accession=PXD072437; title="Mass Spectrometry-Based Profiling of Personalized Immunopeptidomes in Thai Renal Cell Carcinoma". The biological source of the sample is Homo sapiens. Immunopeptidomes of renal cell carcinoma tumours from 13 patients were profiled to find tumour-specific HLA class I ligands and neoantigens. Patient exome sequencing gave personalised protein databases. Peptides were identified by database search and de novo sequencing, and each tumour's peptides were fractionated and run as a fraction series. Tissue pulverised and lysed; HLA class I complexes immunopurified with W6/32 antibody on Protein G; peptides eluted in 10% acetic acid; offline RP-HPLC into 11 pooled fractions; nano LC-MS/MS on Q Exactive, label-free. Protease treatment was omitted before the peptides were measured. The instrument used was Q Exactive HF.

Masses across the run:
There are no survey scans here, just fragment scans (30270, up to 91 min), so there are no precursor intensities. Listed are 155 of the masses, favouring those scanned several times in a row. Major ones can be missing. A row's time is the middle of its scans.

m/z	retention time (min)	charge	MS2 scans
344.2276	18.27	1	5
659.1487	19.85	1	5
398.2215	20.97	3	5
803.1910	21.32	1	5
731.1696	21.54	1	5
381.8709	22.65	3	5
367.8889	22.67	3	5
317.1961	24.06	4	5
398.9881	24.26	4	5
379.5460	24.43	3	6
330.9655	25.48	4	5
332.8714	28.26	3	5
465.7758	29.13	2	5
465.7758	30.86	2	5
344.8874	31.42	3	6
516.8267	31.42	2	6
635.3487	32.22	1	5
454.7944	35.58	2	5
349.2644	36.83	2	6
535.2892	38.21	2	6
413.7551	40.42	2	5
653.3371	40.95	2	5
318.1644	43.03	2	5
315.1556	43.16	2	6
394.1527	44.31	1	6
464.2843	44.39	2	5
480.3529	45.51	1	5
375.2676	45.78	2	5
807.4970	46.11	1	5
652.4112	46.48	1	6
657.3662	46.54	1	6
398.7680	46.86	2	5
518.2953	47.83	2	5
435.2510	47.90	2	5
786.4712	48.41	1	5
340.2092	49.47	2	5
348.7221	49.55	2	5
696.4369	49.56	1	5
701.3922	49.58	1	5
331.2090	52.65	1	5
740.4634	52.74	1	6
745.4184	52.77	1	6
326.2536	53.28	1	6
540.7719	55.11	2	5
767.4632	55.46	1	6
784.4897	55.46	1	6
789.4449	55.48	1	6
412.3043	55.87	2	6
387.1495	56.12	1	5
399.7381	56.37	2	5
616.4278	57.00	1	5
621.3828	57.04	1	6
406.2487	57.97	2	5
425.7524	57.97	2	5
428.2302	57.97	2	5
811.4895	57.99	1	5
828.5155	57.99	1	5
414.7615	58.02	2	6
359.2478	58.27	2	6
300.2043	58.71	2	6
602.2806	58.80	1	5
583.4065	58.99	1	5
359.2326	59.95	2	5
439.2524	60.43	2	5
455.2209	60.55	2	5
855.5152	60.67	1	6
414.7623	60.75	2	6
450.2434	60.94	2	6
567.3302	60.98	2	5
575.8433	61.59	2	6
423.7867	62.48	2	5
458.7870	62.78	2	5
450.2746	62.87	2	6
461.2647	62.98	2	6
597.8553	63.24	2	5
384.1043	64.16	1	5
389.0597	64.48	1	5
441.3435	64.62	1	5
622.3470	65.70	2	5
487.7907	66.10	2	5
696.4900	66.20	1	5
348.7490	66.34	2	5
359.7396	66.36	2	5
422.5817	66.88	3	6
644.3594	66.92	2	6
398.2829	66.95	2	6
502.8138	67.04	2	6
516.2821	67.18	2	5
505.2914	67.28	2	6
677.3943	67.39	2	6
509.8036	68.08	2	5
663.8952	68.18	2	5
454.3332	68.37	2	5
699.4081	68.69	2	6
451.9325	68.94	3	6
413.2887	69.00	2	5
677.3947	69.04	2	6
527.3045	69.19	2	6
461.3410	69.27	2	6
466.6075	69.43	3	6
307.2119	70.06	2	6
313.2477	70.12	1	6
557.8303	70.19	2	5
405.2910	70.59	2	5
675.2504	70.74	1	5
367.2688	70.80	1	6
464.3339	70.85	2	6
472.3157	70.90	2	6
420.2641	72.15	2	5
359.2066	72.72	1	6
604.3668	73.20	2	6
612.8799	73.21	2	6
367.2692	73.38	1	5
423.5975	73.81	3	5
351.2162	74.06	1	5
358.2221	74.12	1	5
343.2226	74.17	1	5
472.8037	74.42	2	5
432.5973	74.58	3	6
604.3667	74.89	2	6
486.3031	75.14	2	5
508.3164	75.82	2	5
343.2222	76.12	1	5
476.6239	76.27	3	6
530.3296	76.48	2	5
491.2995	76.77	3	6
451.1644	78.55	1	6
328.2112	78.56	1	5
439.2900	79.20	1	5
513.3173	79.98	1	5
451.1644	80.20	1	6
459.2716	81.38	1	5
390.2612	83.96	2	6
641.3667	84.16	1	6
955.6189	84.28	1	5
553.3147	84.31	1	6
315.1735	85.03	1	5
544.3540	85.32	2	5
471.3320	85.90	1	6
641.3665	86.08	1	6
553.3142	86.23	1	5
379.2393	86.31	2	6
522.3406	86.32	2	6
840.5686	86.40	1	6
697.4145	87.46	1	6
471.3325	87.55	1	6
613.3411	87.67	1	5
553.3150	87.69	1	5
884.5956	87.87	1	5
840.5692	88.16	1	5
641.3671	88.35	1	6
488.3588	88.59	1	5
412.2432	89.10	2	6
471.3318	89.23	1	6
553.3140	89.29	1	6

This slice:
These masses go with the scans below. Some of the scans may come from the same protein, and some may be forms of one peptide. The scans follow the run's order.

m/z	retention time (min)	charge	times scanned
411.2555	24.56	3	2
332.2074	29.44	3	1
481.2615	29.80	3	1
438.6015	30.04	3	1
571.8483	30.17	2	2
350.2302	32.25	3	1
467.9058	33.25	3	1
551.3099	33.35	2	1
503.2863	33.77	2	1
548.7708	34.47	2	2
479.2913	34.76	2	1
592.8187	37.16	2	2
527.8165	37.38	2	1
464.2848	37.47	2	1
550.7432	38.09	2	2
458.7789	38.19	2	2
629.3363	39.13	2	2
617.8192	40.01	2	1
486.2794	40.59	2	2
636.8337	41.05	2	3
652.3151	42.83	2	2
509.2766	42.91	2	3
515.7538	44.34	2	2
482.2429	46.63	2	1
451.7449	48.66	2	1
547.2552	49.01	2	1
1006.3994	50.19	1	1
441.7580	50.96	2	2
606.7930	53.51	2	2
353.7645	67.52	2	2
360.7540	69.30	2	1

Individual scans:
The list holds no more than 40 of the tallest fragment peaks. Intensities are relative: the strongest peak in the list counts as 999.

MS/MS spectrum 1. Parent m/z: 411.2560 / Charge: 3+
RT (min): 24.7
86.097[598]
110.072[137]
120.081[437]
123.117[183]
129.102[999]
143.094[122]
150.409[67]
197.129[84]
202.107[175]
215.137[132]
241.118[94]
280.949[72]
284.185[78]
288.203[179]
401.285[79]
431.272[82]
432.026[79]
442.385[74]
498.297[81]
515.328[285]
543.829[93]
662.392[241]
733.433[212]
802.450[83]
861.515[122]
Peptide call: KELKAFNIRL
Confidence in the match: 99%
Other candidates: -
From: DNA damage-binding protein 1 (DDB1, Q16531)
Ion assignments: 86.097 [immonium L/I] | 120.081 [immonium F] | 241.118 [b(2)-NH3] | 288.203 [y(2)] | 401.285 [y(3)] | 431.272 [y(7)++] | 498.297 [y(4)-NH3] | 515.328 [y(4)] | 662.392 [y(5)] | 733.433 [y(6)] | 861.515 [y(7)]

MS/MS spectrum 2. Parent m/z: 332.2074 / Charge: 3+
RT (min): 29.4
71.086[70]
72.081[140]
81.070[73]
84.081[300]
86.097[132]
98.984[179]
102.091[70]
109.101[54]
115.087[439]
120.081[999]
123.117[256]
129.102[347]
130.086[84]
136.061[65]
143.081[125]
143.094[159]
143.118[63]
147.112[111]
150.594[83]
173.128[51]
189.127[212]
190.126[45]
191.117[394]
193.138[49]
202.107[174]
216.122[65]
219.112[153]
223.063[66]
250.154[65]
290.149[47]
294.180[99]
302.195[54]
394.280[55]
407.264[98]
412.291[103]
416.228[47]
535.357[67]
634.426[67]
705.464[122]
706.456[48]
Peptide call: AAFAVKLFK
Confidence in the match: 99%
Other candidates: -
From: eIF5-mimic protein 2 (BZW1, Q7L1Q6)
Ion assignments: 72.081 [immonium V] | 84.081 [immonium K-NH3] | 86.097 [immonium L/I] | 115.087 [a(2)] | 120.081 [immonium F] | 129.102 [y(1)-H2O] | 130.086 [y(1)-NH3] | 143.081 [b(2)] | 147.112 [y(1)] | 191.117 [int(AF-CO)] | 219.112 [int(AF)] | 290.149 [b(3)] | 294.180 [y(2)] | 407.264 [y(3)] | 412.291 [int(AVKL)] | 535.357 [y(4)] | 634.426 [y(5)] | 705.464 [y(6)]

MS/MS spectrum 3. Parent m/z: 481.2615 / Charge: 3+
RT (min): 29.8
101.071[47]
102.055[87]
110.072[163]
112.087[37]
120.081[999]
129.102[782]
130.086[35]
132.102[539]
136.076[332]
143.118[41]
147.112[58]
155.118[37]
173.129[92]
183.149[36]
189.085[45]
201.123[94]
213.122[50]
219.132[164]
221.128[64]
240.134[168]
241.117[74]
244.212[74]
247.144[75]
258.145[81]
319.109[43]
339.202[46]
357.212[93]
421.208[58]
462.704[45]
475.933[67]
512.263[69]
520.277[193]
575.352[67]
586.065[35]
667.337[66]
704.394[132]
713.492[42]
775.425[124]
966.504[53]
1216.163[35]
Peptide call: KEVYFAERVTSL
Confidence in the match: 99%
Other candidates: -
From: Cysteine-rich protein 1 (CRIP1, P50238)
Ion assignments: 102.055 [immonium E] | 112.087 [immonium R-NH3] | 120.081 [immonium F] | 132.102 [y(1)] | 136.076 [immonium Y] | 189.085 [int(TS)] | 201.123 [y(2)-H2O] | 219.132 [y(2)] | 240.134 [b(2)-H2O] | 241.117 [b(2)-NH3] | 258.145 [b(2)] | 339.202 [b(3)-H2O] | 357.212 [b(3)] | 512.263 [b(8)++] | 520.277 [b(4)] | 575.352 [y(5)] | 667.337 [b(5)] | 704.394 [y(6)] | 775.425 [y(7)]

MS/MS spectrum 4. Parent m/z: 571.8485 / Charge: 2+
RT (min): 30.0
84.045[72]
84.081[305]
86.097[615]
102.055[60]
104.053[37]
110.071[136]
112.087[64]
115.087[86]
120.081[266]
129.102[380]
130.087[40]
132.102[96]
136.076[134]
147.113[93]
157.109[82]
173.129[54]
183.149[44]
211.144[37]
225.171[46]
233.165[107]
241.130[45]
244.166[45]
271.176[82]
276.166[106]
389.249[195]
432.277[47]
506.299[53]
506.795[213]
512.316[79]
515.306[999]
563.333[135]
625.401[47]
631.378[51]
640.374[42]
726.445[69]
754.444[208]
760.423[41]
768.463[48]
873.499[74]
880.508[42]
Peptide call: RLLELETRL
Confidence in the match: 99%
Other candidates: -
From: Citron Rho-interacting kinase (CIT, O14578)
Ion assignments: 84.045 [immonium E-H2O] | 86.097 [immonium L/I] | 102.055 [immonium E] | 112.087 [immonium R-NH3] | 132.102 [y(1)] | 271.176 [y(2)-NH3] | 389.249 [y(3)] | 506.299 [b(8)++] | 512.316 [b(4)] | 563.333 [parent-NH3++] | 625.401 [b(5)] | 631.378 [y(5)] | 726.445 [a(6)] | 754.444 [b(6)] | 760.423 [y(6)] | 873.499 [y(7)]

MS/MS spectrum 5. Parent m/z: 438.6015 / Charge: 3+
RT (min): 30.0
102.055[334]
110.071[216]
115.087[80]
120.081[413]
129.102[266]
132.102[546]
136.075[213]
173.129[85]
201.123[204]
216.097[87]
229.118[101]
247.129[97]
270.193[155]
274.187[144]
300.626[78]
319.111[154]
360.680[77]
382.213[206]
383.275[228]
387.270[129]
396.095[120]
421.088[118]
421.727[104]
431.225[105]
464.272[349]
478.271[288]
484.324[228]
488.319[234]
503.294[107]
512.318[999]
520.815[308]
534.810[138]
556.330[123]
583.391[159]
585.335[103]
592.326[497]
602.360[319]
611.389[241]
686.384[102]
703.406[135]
Peptide call: RLLEVTNTIRV
Confidence in the match: 99%
Other candidates: -
From: Protein mono-ADP-ribosyltransferase PARP14 (PARP14, Q460N5)
Ion assignments: 102.055 [immonium E] | 173.129 [int(VT-CO)] | 201.123 [int(VT)] | 216.097 [int(TN)] | 229.118 [int(EV)] | 270.193 [b(2)] | 274.187 [y(2)] | 383.275 [b(3)] | 387.270 [y(3)] | 484.324 [a(4)] | 488.319 [y(4)] | 512.318 [b(4)] | 583.391 [a(5)] | 585.335 [y(5)-NH3] | 602.360 [y(5)] | 611.389 [b(5)] | 686.384 [y(6)-NH3] | 703.406 [y(6)]

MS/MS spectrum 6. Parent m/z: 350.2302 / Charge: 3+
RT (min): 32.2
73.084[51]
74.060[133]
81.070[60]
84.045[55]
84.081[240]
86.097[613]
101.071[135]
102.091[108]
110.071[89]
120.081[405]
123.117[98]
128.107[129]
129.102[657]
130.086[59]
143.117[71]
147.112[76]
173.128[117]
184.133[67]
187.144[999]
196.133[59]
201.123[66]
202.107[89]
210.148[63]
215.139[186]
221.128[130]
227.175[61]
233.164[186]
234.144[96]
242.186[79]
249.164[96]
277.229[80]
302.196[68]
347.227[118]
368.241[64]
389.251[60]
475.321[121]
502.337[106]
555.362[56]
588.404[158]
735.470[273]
Peptide call: VTLFLKLSK
Confidence in the match: 99%
Other candidates: -
From: Protein Aster-C (GRAMD1C, Q8IYS0)
Ion assignments: 74.060 [y(1)++] | 84.081 [immonium K-NH3] | 86.097 [immonium L/I] | 120.081 [immonium F] | 129.102 [y(1)-H2O] | 130.086 [y(1)-NH3] | 147.112 [y(1)] | 173.128 [a(2)] | 201.123 [b(2)] | 234.144 [y(2)] | 347.227 [y(3)] | 368.241 [y(6)++] | 389.251 [int(FLK)] | 475.321 [y(4)] | 502.337 [int(LFLK)] | 588.404 [y(5)] | 735.470 [y(6)]

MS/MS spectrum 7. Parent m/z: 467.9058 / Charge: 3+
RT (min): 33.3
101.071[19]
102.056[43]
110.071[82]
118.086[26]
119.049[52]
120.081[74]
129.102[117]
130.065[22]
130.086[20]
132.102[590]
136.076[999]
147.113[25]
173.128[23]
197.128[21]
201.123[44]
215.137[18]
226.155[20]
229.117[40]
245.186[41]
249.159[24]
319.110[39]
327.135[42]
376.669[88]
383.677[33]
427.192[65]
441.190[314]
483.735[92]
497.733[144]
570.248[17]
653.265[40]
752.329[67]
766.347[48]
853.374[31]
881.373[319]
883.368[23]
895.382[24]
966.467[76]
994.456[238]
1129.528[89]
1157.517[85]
Peptide call: VEHRDDELYIL
Confidence in the match: 99%
Other candidates: -
From: Prolyl endopeptidase-like (PREPL, Q4J6C6)
Ion assignments: 102.056 [immonium E] | 110.071 [immonium H] | 132.102 [y(1)] | 136.076 [immonium Y] | 201.123 [a(2)] | 229.117 [b(2)] | 245.186 [y(2)] | 376.669 [b(6)++] | 441.190 [b(7)++] | 497.733 [b(8)++] | 752.329 [b(6)] | 853.374 [a(7)] | 881.373 [b(7)] | 966.467 [a(8)] | 994.456 [b(8)] | 1129.528 [a(9)] | 1157.517 [b(9)]

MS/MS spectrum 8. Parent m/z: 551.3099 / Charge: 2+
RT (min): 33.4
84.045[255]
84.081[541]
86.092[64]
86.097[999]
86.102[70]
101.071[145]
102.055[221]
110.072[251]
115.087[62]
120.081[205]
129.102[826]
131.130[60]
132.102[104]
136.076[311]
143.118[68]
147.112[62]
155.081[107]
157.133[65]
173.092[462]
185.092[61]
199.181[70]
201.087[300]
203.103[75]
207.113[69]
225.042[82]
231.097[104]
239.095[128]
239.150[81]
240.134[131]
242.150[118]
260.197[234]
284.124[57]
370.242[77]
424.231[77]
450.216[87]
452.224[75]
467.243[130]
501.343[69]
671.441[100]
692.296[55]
Peptide call: AETEGILQKL
Confidence in the match: 85%
Other candidates: -
From: Kinectin (KTN1, Q86UP2)
Ion assignments: 84.045 [immonium E-H2O] | 84.081 [immonium K-NH3] | 86.097 [immonium L/I] | 101.071 [immonium Q] | 102.055 [immonium E] | 132.102 [y(1)] | 173.092 [a(2)] | 201.087 [b(2)] | 260.197 [y(2)] | 284.124 [b(3)-H2O] | 370.242 [y(3)-H2O] | 501.343 [y(4)] | 671.441 [y(6)]

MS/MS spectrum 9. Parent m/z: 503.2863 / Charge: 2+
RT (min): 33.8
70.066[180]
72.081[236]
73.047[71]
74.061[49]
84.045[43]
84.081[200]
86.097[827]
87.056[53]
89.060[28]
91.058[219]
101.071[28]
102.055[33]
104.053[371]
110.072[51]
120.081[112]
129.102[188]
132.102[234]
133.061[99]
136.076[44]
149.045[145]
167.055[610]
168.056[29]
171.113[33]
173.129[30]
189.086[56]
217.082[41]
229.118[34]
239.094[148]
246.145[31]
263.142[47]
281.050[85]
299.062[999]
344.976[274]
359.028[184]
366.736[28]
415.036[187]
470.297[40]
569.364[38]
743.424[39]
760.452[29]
Peptide call: KEVLVSSML
Confidence in the match: 95%
Other candidates: -
From: Transmembrane protein 39B (TMEM39B, Q9GZU3)
Ion assignments: 72.081 [immonium V] | 84.045 [immonium E-H2O] | 84.081 [immonium K-NH3] | 86.097 [immonium L/I] | 102.055 [immonium E] | 104.053 [immonium M] | 132.102 [y(1)] | 263.142 [y(2)] | 470.297 [b(4)] | 569.364 [b(5)] | 743.424 [b(7)]

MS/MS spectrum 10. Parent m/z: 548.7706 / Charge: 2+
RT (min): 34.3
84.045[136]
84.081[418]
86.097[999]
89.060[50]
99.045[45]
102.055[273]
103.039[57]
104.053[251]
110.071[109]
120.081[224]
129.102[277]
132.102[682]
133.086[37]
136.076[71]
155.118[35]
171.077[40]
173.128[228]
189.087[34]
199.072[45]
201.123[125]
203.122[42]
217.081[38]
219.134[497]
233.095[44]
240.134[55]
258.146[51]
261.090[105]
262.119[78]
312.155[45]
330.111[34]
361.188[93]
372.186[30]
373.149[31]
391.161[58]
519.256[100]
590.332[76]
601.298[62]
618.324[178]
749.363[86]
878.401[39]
Peptide call: KENFVMESL
Confidence in the match: 99%
Other candidates: -
From: InaD-like protein (PATJ, Q8NI35)
Ion assignments: 84.045 [immonium E-H2O] | 84.081 [immonium K-NH3] | 86.097 [immonium L/I] | 102.055 [immonium E] | 104.053 [immonium M] | 120.081 [immonium F] | 132.102 [y(1)] | 189.087 [int(ES-CO)] | 199.072 [int(ES-H2O)] | 201.123 [y(2)-H2O] | 217.081 [int(ES)] | 219.134 [y(2)] | 233.095 [int(ME-CO)] | 240.134 [b(2)-H2O] | 258.146 [b(2)] | 261.090 [int(ME)] | 262.119 [int(NF)] | 361.188 [int(NFV)] | 372.186 [b(3)] | 373.149 [int(ENF-H2O)] | 391.161 [int(ENF)] | 519.256 [b(4)] | 590.332 [a(5)] | 601.298 [b(5)-NH3] | 618.324 [b(5)] | 749.363 [b(6)] | 878.401 [b(7)]

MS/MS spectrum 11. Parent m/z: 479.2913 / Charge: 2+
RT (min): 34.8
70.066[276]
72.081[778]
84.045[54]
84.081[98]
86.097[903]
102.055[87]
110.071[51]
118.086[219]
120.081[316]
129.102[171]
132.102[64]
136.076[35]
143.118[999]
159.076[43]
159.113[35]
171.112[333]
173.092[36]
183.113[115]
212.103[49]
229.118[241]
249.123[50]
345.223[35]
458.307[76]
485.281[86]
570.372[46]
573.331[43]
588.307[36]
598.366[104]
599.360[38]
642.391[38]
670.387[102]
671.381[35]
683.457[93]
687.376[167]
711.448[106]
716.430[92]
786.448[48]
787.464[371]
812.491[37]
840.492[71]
Peptide call: GLASRLIEV
Confidence in the match: 99%
Other candidates: -
From: Ankyrin-2 (ANK2, Q01484)
Ion assignments: 72.081 [immonium V] | 84.045 [immonium E-H2O] | 86.097 [immonium L/I] | 102.055 [immonium E] | 118.086 [y(1)] | 143.118 [a(2)] | 159.076 [int(AS)] | 171.112 [b(2)] | 229.118 [y(2)-H2O] | 485.281 [b(5)] | 570.372 [a(6)] | 598.366 [b(6)] | 683.457 [a(7)] | 711.448 [b(7)] | 716.430 [y(6)] | 787.464 [y(7)] | 840.492 [b(8)]

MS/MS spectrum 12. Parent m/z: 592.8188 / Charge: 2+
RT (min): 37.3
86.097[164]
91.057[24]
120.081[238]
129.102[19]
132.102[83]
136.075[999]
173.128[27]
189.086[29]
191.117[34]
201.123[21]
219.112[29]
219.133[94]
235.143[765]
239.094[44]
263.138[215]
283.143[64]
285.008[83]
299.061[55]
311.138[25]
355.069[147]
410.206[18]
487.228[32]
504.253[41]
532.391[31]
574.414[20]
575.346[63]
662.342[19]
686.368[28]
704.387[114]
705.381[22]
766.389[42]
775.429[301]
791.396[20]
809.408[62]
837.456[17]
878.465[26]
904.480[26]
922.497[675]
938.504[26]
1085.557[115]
Compared with scan 3, the neutral mass is about 257.14 Da lighter. Shared peaks include that scan's y(1), y(2), y(5), y(6) and y(7). Shifted by that mass: scan 3's b(4) to 263.138 (b(2) here), b(5) to 410.206 (b(3) here).
Peptide call: VYFAERVTSL
Confidence in the match: 99%
Other candidates: -
From: Cysteine-rich protein 1 (CRIP1, P50238)
Ion assignments: 86.097 [immonium L/I] | 120.081 [immonium F] | 132.102 [y(1)] | 136.075 [immonium Y] | 189.086 [int(TS)] | 191.117 [int(FA-CO)] | 201.123 [y(2)-H2O] | 219.112 [int(FA)] | 219.133 [y(2)] | 235.143 [a(2)] | 263.138 [b(2)] | 283.143 [int(YF-CO)] | 311.138 [int(YF)] | 410.206 [b(3)] | 504.253 [int(FAER)] | 575.346 [y(5)] | 704.387 [y(6)] | 766.389 [b(6)] | 775.429 [y(7)] | 904.480 [y(8)-H2O] | 922.497 [y(8)] | 1085.557 [y(9)]

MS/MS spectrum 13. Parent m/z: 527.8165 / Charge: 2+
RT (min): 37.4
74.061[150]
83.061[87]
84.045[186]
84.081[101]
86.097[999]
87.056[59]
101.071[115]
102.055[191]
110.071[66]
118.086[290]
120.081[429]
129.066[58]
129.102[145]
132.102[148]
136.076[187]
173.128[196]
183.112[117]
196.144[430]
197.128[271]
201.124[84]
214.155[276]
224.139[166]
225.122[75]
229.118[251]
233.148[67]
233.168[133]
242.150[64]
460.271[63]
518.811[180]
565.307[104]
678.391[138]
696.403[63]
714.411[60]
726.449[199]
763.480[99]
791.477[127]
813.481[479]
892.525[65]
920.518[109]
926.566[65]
Peptide call: QLSPRLLEV
Confidence in the match: 99%
Other candidates: -
From: Protein mono-ADP-ribosyltransferase PARP14 (PARP14, Q460N5)
Ion assignments: 84.045 [immonium E-H2O] | 86.097 [immonium L/I] | 101.071 [a(1)] | 102.055 [immonium E] | 118.086 [y(1)] | 173.128 [int(LS-CO)] | 183.112 [int(LS-H2O)] | 201.124 [int(LS)] | 214.155 [a(2)] | 224.139 [b(2)-H2O] | 225.122 [b(2)-NH3] | 229.118 [y(2)-H2O] | 242.150 [b(2)] | 460.271 [b(8)-H2O++] | 518.811 [parent-H2O++] | 565.307 [b(5)-NH3] | 678.391 [b(6)-NH3] | 726.449 [y(6)] | 791.477 [b(7)-NH3] | 813.481 [y(7)] | 920.518 [b(8)-NH3] | 926.566 [y(8)]

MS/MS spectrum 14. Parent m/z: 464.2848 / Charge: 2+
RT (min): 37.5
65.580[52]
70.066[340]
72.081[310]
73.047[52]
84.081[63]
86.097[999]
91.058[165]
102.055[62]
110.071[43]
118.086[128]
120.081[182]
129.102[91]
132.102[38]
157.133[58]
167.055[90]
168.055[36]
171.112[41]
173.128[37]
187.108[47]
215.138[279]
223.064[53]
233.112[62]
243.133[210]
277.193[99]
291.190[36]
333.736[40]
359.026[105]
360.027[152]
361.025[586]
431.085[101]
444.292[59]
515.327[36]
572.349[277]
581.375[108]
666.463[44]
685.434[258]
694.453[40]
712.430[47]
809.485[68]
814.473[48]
Peptide call: LELGAGVRL
Confidence in the match: 98%
Other candidates: -
From: Arpin (ARPIN, Q7Z6K5)
Ion assignments: 72.081 [immonium V] | 86.097 [immonium L/I] | 102.055 [immonium E] | 132.102 [y(1)] | 171.112 [int(LG)] | 215.138 [a(2)] | 243.133 [b(2)] | 444.292 [y(4)] | 515.327 [y(5)] | 572.349 [y(6)] | 685.434 [y(7)] | 814.473 [y(8)]

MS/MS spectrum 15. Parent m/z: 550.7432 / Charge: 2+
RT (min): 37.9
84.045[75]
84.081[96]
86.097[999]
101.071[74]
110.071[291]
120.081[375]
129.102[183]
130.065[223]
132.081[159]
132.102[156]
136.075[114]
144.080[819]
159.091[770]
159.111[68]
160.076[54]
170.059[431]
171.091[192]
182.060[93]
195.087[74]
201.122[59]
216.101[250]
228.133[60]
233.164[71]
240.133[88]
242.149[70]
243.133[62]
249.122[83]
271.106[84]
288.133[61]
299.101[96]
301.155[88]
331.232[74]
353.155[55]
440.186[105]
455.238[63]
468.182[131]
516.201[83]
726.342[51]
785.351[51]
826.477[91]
Peptide call: WEDSAGHWL
Confidence in the match: 90%
Other candidates: -
From: Nucleoside diphosphate kinase 3 (NME3, Q13232)
Ion assignments: 84.045 [immonium E-H2O] | 86.097 [immonium L/I] | 110.071 [immonium H] | 132.102 [y(1)] | 159.091 [immonium W] | 288.133 [a(2)] | 353.155 [int(SAGH)] | 455.238 [y(3)] | 785.351 [y(7)]

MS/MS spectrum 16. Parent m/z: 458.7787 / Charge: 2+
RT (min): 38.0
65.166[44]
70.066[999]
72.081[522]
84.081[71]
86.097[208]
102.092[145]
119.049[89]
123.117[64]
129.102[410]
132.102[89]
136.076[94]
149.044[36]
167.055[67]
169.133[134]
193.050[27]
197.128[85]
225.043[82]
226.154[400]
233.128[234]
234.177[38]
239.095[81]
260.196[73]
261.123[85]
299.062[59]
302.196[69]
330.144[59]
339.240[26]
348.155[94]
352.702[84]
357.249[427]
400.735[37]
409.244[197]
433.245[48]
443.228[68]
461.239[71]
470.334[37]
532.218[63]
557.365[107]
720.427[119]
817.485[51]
Peptide call: VPYSLPKL
Confidence in the match: 99%
Other candidates: -
From: Thyrotropin-releasing hormone-degrading ectoenzyme (TRHDE, Q9UKU6)
Ion assignments: 70.066 [immonium P] | 72.081 [immonium V] | 84.081 [immonium K-NH3] | 86.097 [immonium L/I] | 132.102 [y(1)] | 136.076 [immonium Y] | 169.133 [a(2)] | 197.128 [b(2)] | 226.154 [int(PK)] | 233.128 [int(PY-CO)] | 260.196 [y(2)] | 261.123 [int(PY)] | 330.144 [int(PYS-H2O)] | 339.240 [y(3)-H2O] | 348.155 [int(PYS)] | 357.249 [y(3)] | 400.735 [y(7)-NH3++] | 409.244 [y(7)++] | 461.239 [int(PYSL)] | 470.334 [y(4)] | 557.365 [y(5)] | 720.427 [y(6)] | 817.485 [y(7)]

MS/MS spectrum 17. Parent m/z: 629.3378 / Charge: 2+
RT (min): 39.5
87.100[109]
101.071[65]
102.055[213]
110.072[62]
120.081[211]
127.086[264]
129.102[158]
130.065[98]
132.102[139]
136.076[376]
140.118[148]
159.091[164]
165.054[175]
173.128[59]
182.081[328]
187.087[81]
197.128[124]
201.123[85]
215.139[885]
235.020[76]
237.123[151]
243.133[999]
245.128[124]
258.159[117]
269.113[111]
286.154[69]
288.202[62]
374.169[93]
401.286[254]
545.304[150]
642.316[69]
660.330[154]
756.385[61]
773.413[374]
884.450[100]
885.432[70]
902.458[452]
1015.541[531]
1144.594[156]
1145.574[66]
Peptide call: IEIELDRQEL
Confidence in the match: 99%
Other candidates: -
From: Ankyrin repeat domain-containing protein 40 (ANKRD40, Q6AI12)
Ion assignments: 101.071 [immonium Q] | 102.055 [immonium E] | 132.102 [y(1)] | 215.139 [a(2)] | 243.133 [b(2)] | 545.304 [y(4)] | 642.316 [y(5)-H2O] | 660.330 [y(5)] | 756.385 [y(6)-NH3] | 773.413 [y(6)] | 884.450 [y(7)-H2O] | 885.432 [y(7)-NH3] | 902.458 [y(7)] | 1015.541 [y(8)] | 1144.594 [y(9)]

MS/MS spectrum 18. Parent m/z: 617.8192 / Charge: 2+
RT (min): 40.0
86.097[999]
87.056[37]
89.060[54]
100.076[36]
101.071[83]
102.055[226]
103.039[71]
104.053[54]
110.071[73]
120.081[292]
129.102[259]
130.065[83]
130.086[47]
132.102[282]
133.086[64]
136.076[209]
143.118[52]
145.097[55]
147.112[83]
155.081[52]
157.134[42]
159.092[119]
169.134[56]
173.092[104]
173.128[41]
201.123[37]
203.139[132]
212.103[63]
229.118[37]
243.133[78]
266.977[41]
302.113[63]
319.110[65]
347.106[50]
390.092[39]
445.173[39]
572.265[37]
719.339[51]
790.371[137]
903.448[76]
Peptide call: KEQADFAIEAL
Confidence in the match: 85%
Other candidates: KEQADFALEAL (10%)
These differ only by I and L, which have the same mass.
From: Myosin-9 (MYH9, P35579) (or a close relative)
Ion assignments, taking the likeliest candidate: 86.097 [immonium L/I] | 101.071 [immonium Q] | 102.055 [immonium E] | 120.081 [immonium F] | 132.102 [y(1)] | 203.139 [y(2)] | 243.133 [int(IE)] | 572.265 [b(5)] | 719.339 [b(6)] | 790.371 [b(7)] | 903.448 [b(8)]

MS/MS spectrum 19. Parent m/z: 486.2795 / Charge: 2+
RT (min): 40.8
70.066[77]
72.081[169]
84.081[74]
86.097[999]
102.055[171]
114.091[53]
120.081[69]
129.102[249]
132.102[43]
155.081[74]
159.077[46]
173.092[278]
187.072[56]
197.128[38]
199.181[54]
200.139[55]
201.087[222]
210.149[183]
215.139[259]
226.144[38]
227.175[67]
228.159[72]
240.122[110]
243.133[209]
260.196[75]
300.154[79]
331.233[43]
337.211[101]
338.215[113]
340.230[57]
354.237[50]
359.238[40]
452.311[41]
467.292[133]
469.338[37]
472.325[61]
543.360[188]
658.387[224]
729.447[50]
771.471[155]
Peptide call: AELDALRAL
Confidence in the match: 99%
Other candidates: -
From: Protein FAM246A (FAM246A, A0A494C0Y3) (or a close relative)
Ion assignments: 86.097 [immonium L/I] | 102.055 [immonium E] | 114.091 [y(1)-H2O] | 132.102 [y(1)] | 159.077 [int(DA-CO)] | 173.092 [a(2)] | 187.072 [int(DA)] | 201.087 [b(2)] | 215.139 [int(EL-CO)] | 243.133 [int(EL)] | 300.154 [int(LDA)] | 359.238 [y(3)] | 472.325 [y(4)] | 543.360 [y(5)] | 658.387 [y(6)] | 771.471 [y(7)]

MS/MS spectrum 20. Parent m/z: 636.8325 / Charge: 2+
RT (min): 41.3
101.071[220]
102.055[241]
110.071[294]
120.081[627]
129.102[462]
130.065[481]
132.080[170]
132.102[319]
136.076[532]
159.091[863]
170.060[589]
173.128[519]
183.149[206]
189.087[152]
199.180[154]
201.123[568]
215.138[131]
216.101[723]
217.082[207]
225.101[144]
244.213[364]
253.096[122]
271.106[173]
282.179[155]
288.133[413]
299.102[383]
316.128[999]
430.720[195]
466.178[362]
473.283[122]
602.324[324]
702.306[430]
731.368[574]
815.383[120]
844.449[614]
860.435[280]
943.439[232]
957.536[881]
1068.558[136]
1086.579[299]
Peptide call: WEIIEERNAL
Confidence in the match: 99%
Other candidates: -
From: WD repeat-containing protein 93 (WDR93, Q6P2C0)
Ion assignments: 102.055 [immonium E] | 132.102 [y(1)] | 159.091 [immonium W] | 288.133 [a(2)] | 316.128 [b(2)] | 473.283 [y(4)] | 602.324 [y(5)] | 731.368 [y(6)] | 844.449 [y(7)] | 957.536 [y(8)] | 1068.558 [y(9)-H2O] | 1086.579 [y(9)]

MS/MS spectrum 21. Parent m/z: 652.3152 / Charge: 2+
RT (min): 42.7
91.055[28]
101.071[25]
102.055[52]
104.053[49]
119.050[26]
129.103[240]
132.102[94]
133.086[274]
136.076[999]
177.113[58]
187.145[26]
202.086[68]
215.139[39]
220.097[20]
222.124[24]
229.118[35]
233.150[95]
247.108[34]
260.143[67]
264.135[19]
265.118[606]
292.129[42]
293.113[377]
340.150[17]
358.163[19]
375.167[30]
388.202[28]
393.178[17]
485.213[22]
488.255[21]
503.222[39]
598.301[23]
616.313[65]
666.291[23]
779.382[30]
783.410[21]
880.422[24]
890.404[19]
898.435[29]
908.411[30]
Peptide call: YEIDMKQYTL
Confidence in the match: 99%
Other candidates: -
From: Citron Rho-interacting kinase (CIT, O14578)
Ion assignments: 101.071 [immonium Q] | 102.055 [immonium E] | 104.053 [immonium M] | 132.102 [y(1)] | 136.076 [immonium Y] | 215.139 [y(2)-H2O] | 229.118 [int(ID)] | 233.150 [y(2)] | 260.143 [int(MK)] | 264.135 [int(QY-CO)] | 265.118 [a(2)] | 292.129 [int(QY)] | 293.113 [b(2)] | 340.150 [int(EID-H2O)] | 358.163 [int(EID)] | 375.167 [int(DMK)] | 388.202 [int(MKQ)] | 393.178 [int(QYT)] | 488.255 [int(IDMK)] | 783.410 [y(6)] | 880.422 [y(7)-H2O] | 890.404 [b(7)-H2O] | 898.435 [y(7)] | 908.411 [b(7)]

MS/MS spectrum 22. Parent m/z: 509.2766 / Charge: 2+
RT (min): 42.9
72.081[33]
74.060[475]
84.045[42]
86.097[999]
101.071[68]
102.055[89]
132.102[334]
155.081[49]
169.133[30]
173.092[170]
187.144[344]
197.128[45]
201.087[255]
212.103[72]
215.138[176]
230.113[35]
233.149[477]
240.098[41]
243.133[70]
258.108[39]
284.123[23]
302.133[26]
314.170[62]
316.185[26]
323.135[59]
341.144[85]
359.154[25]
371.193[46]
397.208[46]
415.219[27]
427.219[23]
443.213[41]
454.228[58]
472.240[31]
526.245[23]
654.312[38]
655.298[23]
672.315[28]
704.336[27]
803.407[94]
Peptide call: AEIEQTITL
Confidence in the match: 98%
Other candidates: -
From: Ankyrin-2 (ANK2, Q01484)
Ion assignments: 74.060 [immonium T] | 84.045 [immonium E-H2O] | 86.097 [immonium L/I] | 101.071 [immonium Q] | 102.055 [immonium E] | 132.102 [y(1)] | 173.092 [a(2)] | 201.087 [b(2)] | 212.103 [int(QT-H2O)] | 215.138 [y(2)-H2O] | 230.113 [int(QT)] | 233.149 [y(2)] | 240.098 [int(EQ-H2O)] | 243.133 [int(EI)] | 258.108 [int(EQ)] | 314.170 [b(3)] | 316.185 [int(TIT)] | 341.144 [int(EQT-H2O)] | 359.154 [int(EQT)] | 371.193 [int(IEQ)] | 415.219 [a(4)] | 443.213 [b(4)] | 472.240 [int(IEQT)] | 654.312 [b(6)-H2O] | 655.298 [b(6)-NH3] | 672.315 [b(6)]

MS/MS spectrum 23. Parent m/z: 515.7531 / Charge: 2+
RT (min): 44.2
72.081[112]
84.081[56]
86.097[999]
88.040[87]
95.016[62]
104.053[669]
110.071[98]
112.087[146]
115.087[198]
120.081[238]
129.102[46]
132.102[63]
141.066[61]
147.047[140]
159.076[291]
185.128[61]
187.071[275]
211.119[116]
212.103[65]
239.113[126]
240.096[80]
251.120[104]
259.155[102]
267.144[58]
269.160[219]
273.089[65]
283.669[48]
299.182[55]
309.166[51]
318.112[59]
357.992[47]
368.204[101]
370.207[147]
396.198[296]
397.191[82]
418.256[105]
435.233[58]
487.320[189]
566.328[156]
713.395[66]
Peptide call: DAMFPVTHI
Confidence in the match: 99%
Other candidates: -
From: cAMP-dependent protein kinase type I-beta regulatory subunit (PRKAR1B, P31321)
Ion assignments: 72.081 [immonium V] | 86.097 [immonium L/I] | 88.040 [a(1)] | 104.053 [immonium M] | 110.071 [immonium H] | 120.081 [immonium F] | 132.102 [y(1)] | 159.076 [a(2)] | 187.071 [b(2)] | 211.119 [int(TH-CO)] | 239.113 [int(TH)] | 269.160 [y(2)] | 283.669 [y(5)++] | 318.112 [b(3)] | 370.207 [y(3)] | 435.233 [int(PVTH)] | 566.328 [y(5)] | 713.395 [y(6)]

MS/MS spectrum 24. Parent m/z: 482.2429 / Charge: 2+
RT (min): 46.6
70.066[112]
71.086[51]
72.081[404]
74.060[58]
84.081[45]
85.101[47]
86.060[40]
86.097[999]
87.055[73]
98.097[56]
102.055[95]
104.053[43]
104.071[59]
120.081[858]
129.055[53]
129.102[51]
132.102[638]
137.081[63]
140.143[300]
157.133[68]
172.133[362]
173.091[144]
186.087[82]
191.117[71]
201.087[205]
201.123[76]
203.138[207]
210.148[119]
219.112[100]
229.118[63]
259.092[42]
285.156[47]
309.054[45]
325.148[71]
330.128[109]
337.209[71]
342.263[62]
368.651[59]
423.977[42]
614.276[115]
Peptide call: AEEVNAFAL
Confidence in the match: 98%
Other candidates: -
From: Centromere protein T (CENPT, Q96BT3)
Ion assignments: 72.081 [immonium V] | 86.097 [immonium L/I] | 87.055 [immonium N] | 102.055 [immonium E] | 120.081 [immonium F] | 132.102 [y(1)] | 173.091 [a(2)] | 186.087 [int(NA)] | 191.117 [int(AF-CO)] | 201.087 [b(2)] | 201.123 [int(EV-CO)] | 203.138 [y(2)] | 219.112 [int(AF)] | 229.118 [int(EV)] | 259.092 [int(EE)] | 285.156 [int(VNA)] | 330.128 [b(3)] | 614.276 [b(6)]

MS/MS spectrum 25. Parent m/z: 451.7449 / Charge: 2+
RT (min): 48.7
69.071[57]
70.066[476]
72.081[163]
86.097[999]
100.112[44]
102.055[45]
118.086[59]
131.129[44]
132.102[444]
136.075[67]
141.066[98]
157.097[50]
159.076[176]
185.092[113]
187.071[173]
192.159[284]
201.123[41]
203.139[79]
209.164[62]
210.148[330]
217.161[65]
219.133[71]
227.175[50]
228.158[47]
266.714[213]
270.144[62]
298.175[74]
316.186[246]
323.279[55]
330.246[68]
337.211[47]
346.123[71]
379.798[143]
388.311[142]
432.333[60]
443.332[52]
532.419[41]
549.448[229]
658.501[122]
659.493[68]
Peptide call: TEDVLAAAL
Confidence in the match: 55%
Other candidates: SLSLDAPVT (10%)
More than one sequence is compatible with the scan.
From: GPI-anchor transamidase component PIGS (PIGS, Q96S52), if the peptide is right
Ion assignments, taking the likeliest candidate: 72.081 [immonium V] | 86.097 [immonium L/I] | 102.055 [immonium E] | 132.102 [y(1)] | 203.139 [y(2)] | 346.123 [b(3)]

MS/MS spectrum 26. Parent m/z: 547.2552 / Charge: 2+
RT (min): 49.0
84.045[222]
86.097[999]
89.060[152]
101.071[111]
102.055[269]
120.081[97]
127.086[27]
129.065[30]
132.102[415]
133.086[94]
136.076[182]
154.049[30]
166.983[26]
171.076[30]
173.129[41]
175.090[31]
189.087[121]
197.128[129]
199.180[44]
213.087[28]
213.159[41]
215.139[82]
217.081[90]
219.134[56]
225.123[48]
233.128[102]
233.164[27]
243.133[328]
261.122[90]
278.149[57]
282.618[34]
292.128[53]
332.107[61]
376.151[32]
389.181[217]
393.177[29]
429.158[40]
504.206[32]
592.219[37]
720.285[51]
Peptide call: SEDPYQLEL
Confidence in the match: 99%
Other candidates: -
From: Cyclic AMP-responsive element-binding protein 3 (CREB3, O43889)
Ion assignments: 84.045 [immonium E-H2O] | 86.097 [immonium L/I] | 101.071 [immonium Q] | 102.055 [immonium E] | 132.102 [y(1)] | 136.076 [immonium Y] | 189.087 [a(2)] | 213.087 [int(DP)] | 217.081 [b(2)] | 233.128 [int(PY-CO)] | 243.133 [y(2)-H2O] | 261.122 [int(PY)] | 292.128 [int(YQ)] | 332.107 [b(3)] | 376.151 [int(DPY)] | 389.181 [int(PYQ)] | 429.158 [b(4)] | 504.206 [int(DPYQ)] | 592.219 [b(5)] | 720.285 [b(6)]

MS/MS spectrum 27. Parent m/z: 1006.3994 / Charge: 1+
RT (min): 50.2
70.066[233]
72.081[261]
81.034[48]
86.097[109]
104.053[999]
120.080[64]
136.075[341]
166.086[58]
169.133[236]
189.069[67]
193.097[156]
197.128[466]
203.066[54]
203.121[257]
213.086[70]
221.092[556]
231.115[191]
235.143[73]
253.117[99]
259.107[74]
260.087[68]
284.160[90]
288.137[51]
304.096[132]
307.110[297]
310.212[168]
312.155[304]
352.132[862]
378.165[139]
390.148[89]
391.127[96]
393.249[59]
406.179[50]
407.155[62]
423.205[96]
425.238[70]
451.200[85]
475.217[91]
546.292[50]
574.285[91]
Peptide call: GYMVMGDSF
Confidence in the match: 98%
Other candidates: -
From: Protein transport protein Sec23A (SEC23A, Q15436) (or a close relative)
Ion assignments: 72.081 [immonium V] | 104.053 [immonium M] | 120.080 [immonium F] | 136.075 [immonium Y] | 166.086 [y(1)] | 189.069 [int(MG)] | 193.097 [a(2)] | 203.066 [int(DS)] | 203.121 [int(MV-CO)] | 221.092 [b(2)] | 231.115 [int(MV)] | 253.117 [y(2)] | 260.087 [int(GDS)] | 288.137 [int(VMG)] | 304.096 [int(MGD)] | 352.132 [b(3)] | 391.127 [int(MGDS)] | 407.155 [y(4)-H2O] | 423.205 [a(4)] | 451.200 [b(4)]

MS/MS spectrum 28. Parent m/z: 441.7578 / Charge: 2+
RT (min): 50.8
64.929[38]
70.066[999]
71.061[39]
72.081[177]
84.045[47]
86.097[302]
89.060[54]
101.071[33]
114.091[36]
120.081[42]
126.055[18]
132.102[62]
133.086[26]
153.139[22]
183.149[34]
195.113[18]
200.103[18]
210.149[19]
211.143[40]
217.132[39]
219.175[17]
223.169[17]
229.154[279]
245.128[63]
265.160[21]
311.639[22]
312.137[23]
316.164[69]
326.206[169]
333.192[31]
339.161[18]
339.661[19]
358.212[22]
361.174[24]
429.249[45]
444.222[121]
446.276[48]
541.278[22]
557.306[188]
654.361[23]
Peptide call: IPFAQPPL
Confidence in the match: 55%
Other candidates: APFLQPPL (35%)
More than one sequence is compatible with the scan.
From: Carboxylesterase 3 (CES3, Q6UWW8), if the peptide is right
Ion assignments, taking the likeliest candidate: 70.066 [immonium P] | 84.045 [immonium Q-NH3] | 86.097 [immonium L/I] | 101.071 [immonium Q] | 114.091 [y(1)-H2O] | 120.081 [immonium F] | 132.102 [y(1)] | 183.149 [a(2)] | 195.113 [int(PP)] | 200.103 [int(AQ)] | 211.143 [b(2)] | 217.132 [int(PF-CO)] | 229.154 [y(2)] | 245.128 [int(PF)] | 316.164 [int(PFA)] | 326.206 [y(3)] | 358.212 [b(3)] | 429.249 [b(4)] | 444.222 [int(PFAQ)] | 541.278 [int(PFAQP)] | 557.306 [b(5)] | 654.361 [b(6)]

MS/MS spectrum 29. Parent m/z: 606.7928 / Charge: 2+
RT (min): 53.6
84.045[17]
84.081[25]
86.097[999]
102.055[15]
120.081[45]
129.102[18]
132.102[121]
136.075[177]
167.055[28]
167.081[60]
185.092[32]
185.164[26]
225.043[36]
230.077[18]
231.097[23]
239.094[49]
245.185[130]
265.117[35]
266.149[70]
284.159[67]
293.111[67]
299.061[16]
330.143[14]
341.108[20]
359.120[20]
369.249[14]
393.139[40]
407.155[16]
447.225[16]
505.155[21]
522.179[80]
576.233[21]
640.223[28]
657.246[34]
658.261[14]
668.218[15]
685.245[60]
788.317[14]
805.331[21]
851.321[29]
Peptide call: YENDYPSVIL
Confidence in the match: 99%
Other candidates: -
From: Protein C-ets-1 (ETS1, P14921)
Ion assignments: 84.045 [immonium E-H2O] | 86.097 [immonium L/I] | 102.055 [immonium E] | 132.102 [y(1)] | 136.075 [immonium Y] | 167.081 [int(PS-H2O)] | 185.092 [int(PS)] | 230.077 [int(ND)] | 245.185 [y(2)] | 265.117 [a(2)] | 266.149 [int(PSV-H2O)] | 284.159 [int(PSV)] | 293.111 [b(2)] | 341.108 [int(END-H2O)] | 359.120 [int(END)] | 393.139 [int(NDY)] | 407.155 [b(3)] | 447.225 [int(YPSV)] | 505.155 [b(4)-NH3] | 522.179 [b(4)] | 657.246 [a(5)] | 668.218 [b(5)-NH3] | 685.245 [b(5)] | 851.321 [b(7)-H2O]

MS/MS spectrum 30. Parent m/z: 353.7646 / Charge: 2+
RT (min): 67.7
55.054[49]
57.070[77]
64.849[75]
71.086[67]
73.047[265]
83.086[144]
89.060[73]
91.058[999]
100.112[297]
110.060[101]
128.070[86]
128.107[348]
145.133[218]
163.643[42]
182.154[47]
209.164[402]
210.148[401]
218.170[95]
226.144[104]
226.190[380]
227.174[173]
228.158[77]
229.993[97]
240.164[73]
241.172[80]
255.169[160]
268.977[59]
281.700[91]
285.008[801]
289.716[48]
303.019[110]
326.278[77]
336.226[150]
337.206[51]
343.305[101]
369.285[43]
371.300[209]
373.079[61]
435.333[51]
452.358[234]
Peptide call: no confident match

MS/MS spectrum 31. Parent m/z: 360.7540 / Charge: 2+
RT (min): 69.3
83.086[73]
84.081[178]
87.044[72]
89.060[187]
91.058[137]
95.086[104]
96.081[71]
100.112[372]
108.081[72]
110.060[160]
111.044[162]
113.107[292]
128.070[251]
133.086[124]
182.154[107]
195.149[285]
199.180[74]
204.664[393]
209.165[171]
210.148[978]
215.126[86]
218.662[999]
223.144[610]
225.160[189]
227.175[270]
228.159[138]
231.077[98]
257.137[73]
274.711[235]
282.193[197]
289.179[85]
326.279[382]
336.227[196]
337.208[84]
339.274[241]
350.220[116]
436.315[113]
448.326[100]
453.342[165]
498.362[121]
Peptide call: no confident match

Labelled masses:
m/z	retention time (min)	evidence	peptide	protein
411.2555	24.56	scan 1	KELKAFNIRL	DDB1
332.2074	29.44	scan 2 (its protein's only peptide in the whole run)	AAFAVKLFK	BZW1 (rests on one peptide)
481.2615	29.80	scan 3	KEVYFAERVTSL	CRIP1
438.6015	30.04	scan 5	RLLEVTNTIRV	PARP14
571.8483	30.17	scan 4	RLLELETRL	CIT
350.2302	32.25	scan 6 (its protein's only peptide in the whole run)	VTLFLKLSK	GRAMD1C (rests on one peptide)
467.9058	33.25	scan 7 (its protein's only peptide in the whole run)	VEHRDDELYIL	PREPL (rests on one peptide)
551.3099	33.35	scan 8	AETEGILQKL	KTN1
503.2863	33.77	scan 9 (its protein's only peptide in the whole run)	KEVLVSSML	TMEM39B (rests on one peptide)
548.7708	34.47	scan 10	KENFVMESL	PATJ
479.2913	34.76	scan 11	GLASRLIEV	ANK2
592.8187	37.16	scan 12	VYFAERVTSL	CRIP1
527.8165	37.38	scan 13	QLSPRLLEV	PARP14
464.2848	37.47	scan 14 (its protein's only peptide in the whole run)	LELGAGVRL	ARPIN (rests on one peptide)
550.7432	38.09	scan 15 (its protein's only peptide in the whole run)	WEDSAGHWL	NME3 (rests on one peptide)
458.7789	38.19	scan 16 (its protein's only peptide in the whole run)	VPYSLPKL	TRHDE (rests on one peptide)
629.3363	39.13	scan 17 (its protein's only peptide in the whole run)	IEIELDRQEL	ANKRD40 (rests on one peptide)
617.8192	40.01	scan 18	KEQADFAIEAL	MYH9 (or a close relative)
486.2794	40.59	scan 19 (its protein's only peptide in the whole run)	AELDALRAL	FAM246A (or a close relative) (rests on one peptide)
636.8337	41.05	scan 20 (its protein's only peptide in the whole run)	WEIIEERNAL	WDR93 (rests on one peptide)
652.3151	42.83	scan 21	YEIDMKQYTL	CIT
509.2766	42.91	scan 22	AEIEQTITL	ANK2
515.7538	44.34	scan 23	DAMFPVTHI	PRKAR1B
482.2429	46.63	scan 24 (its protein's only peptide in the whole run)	AEEVNAFAL	CENPT (rests on one peptide)
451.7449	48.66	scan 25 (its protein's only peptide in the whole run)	TEDVLAAAL (uncertain)	PIGS, if the peptide is right (rests on one peptide)
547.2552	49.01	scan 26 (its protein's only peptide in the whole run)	SEDPYQLEL	CREB3 (rests on one peptide)
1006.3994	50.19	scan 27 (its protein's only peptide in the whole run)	GYMVMGDSF	SEC23A (or a close relative) (rests on one peptide)
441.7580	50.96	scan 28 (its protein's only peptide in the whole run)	IPFAQPPL (uncertain)	CES3, if the peptide is right (rests on one peptide)
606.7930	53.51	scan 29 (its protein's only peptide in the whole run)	YENDYPSVIL	ETS1 (rests on one peptide)
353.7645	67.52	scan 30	no label	-
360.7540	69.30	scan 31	no label	-

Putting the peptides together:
- Scans 3 and 12: 2 peptides of Cysteine-rich protein 1 (CRIP1, P50238). These scans cover residues 9-20 of its 77 residues.
- Scans 4 and 21: 2 peptides of Citron Rho-interacting kinase (CIT, O14578). These scans cover residues 850-858 and 1752-1761 of its 2027 residues.
- Scans 5 and 13: 2 peptides of Protein mono-ADP-ribosyltransferase PARP14 (PARP14, Q460N5). These scans cover residues 218-232 of its 1801 residues.
- Scans 11 and 22: 2 peptides of Ankyrin-2 (ANK2, Q01484). These scans cover residues 1025-1033 and 3665-3673 of its 3957 residues.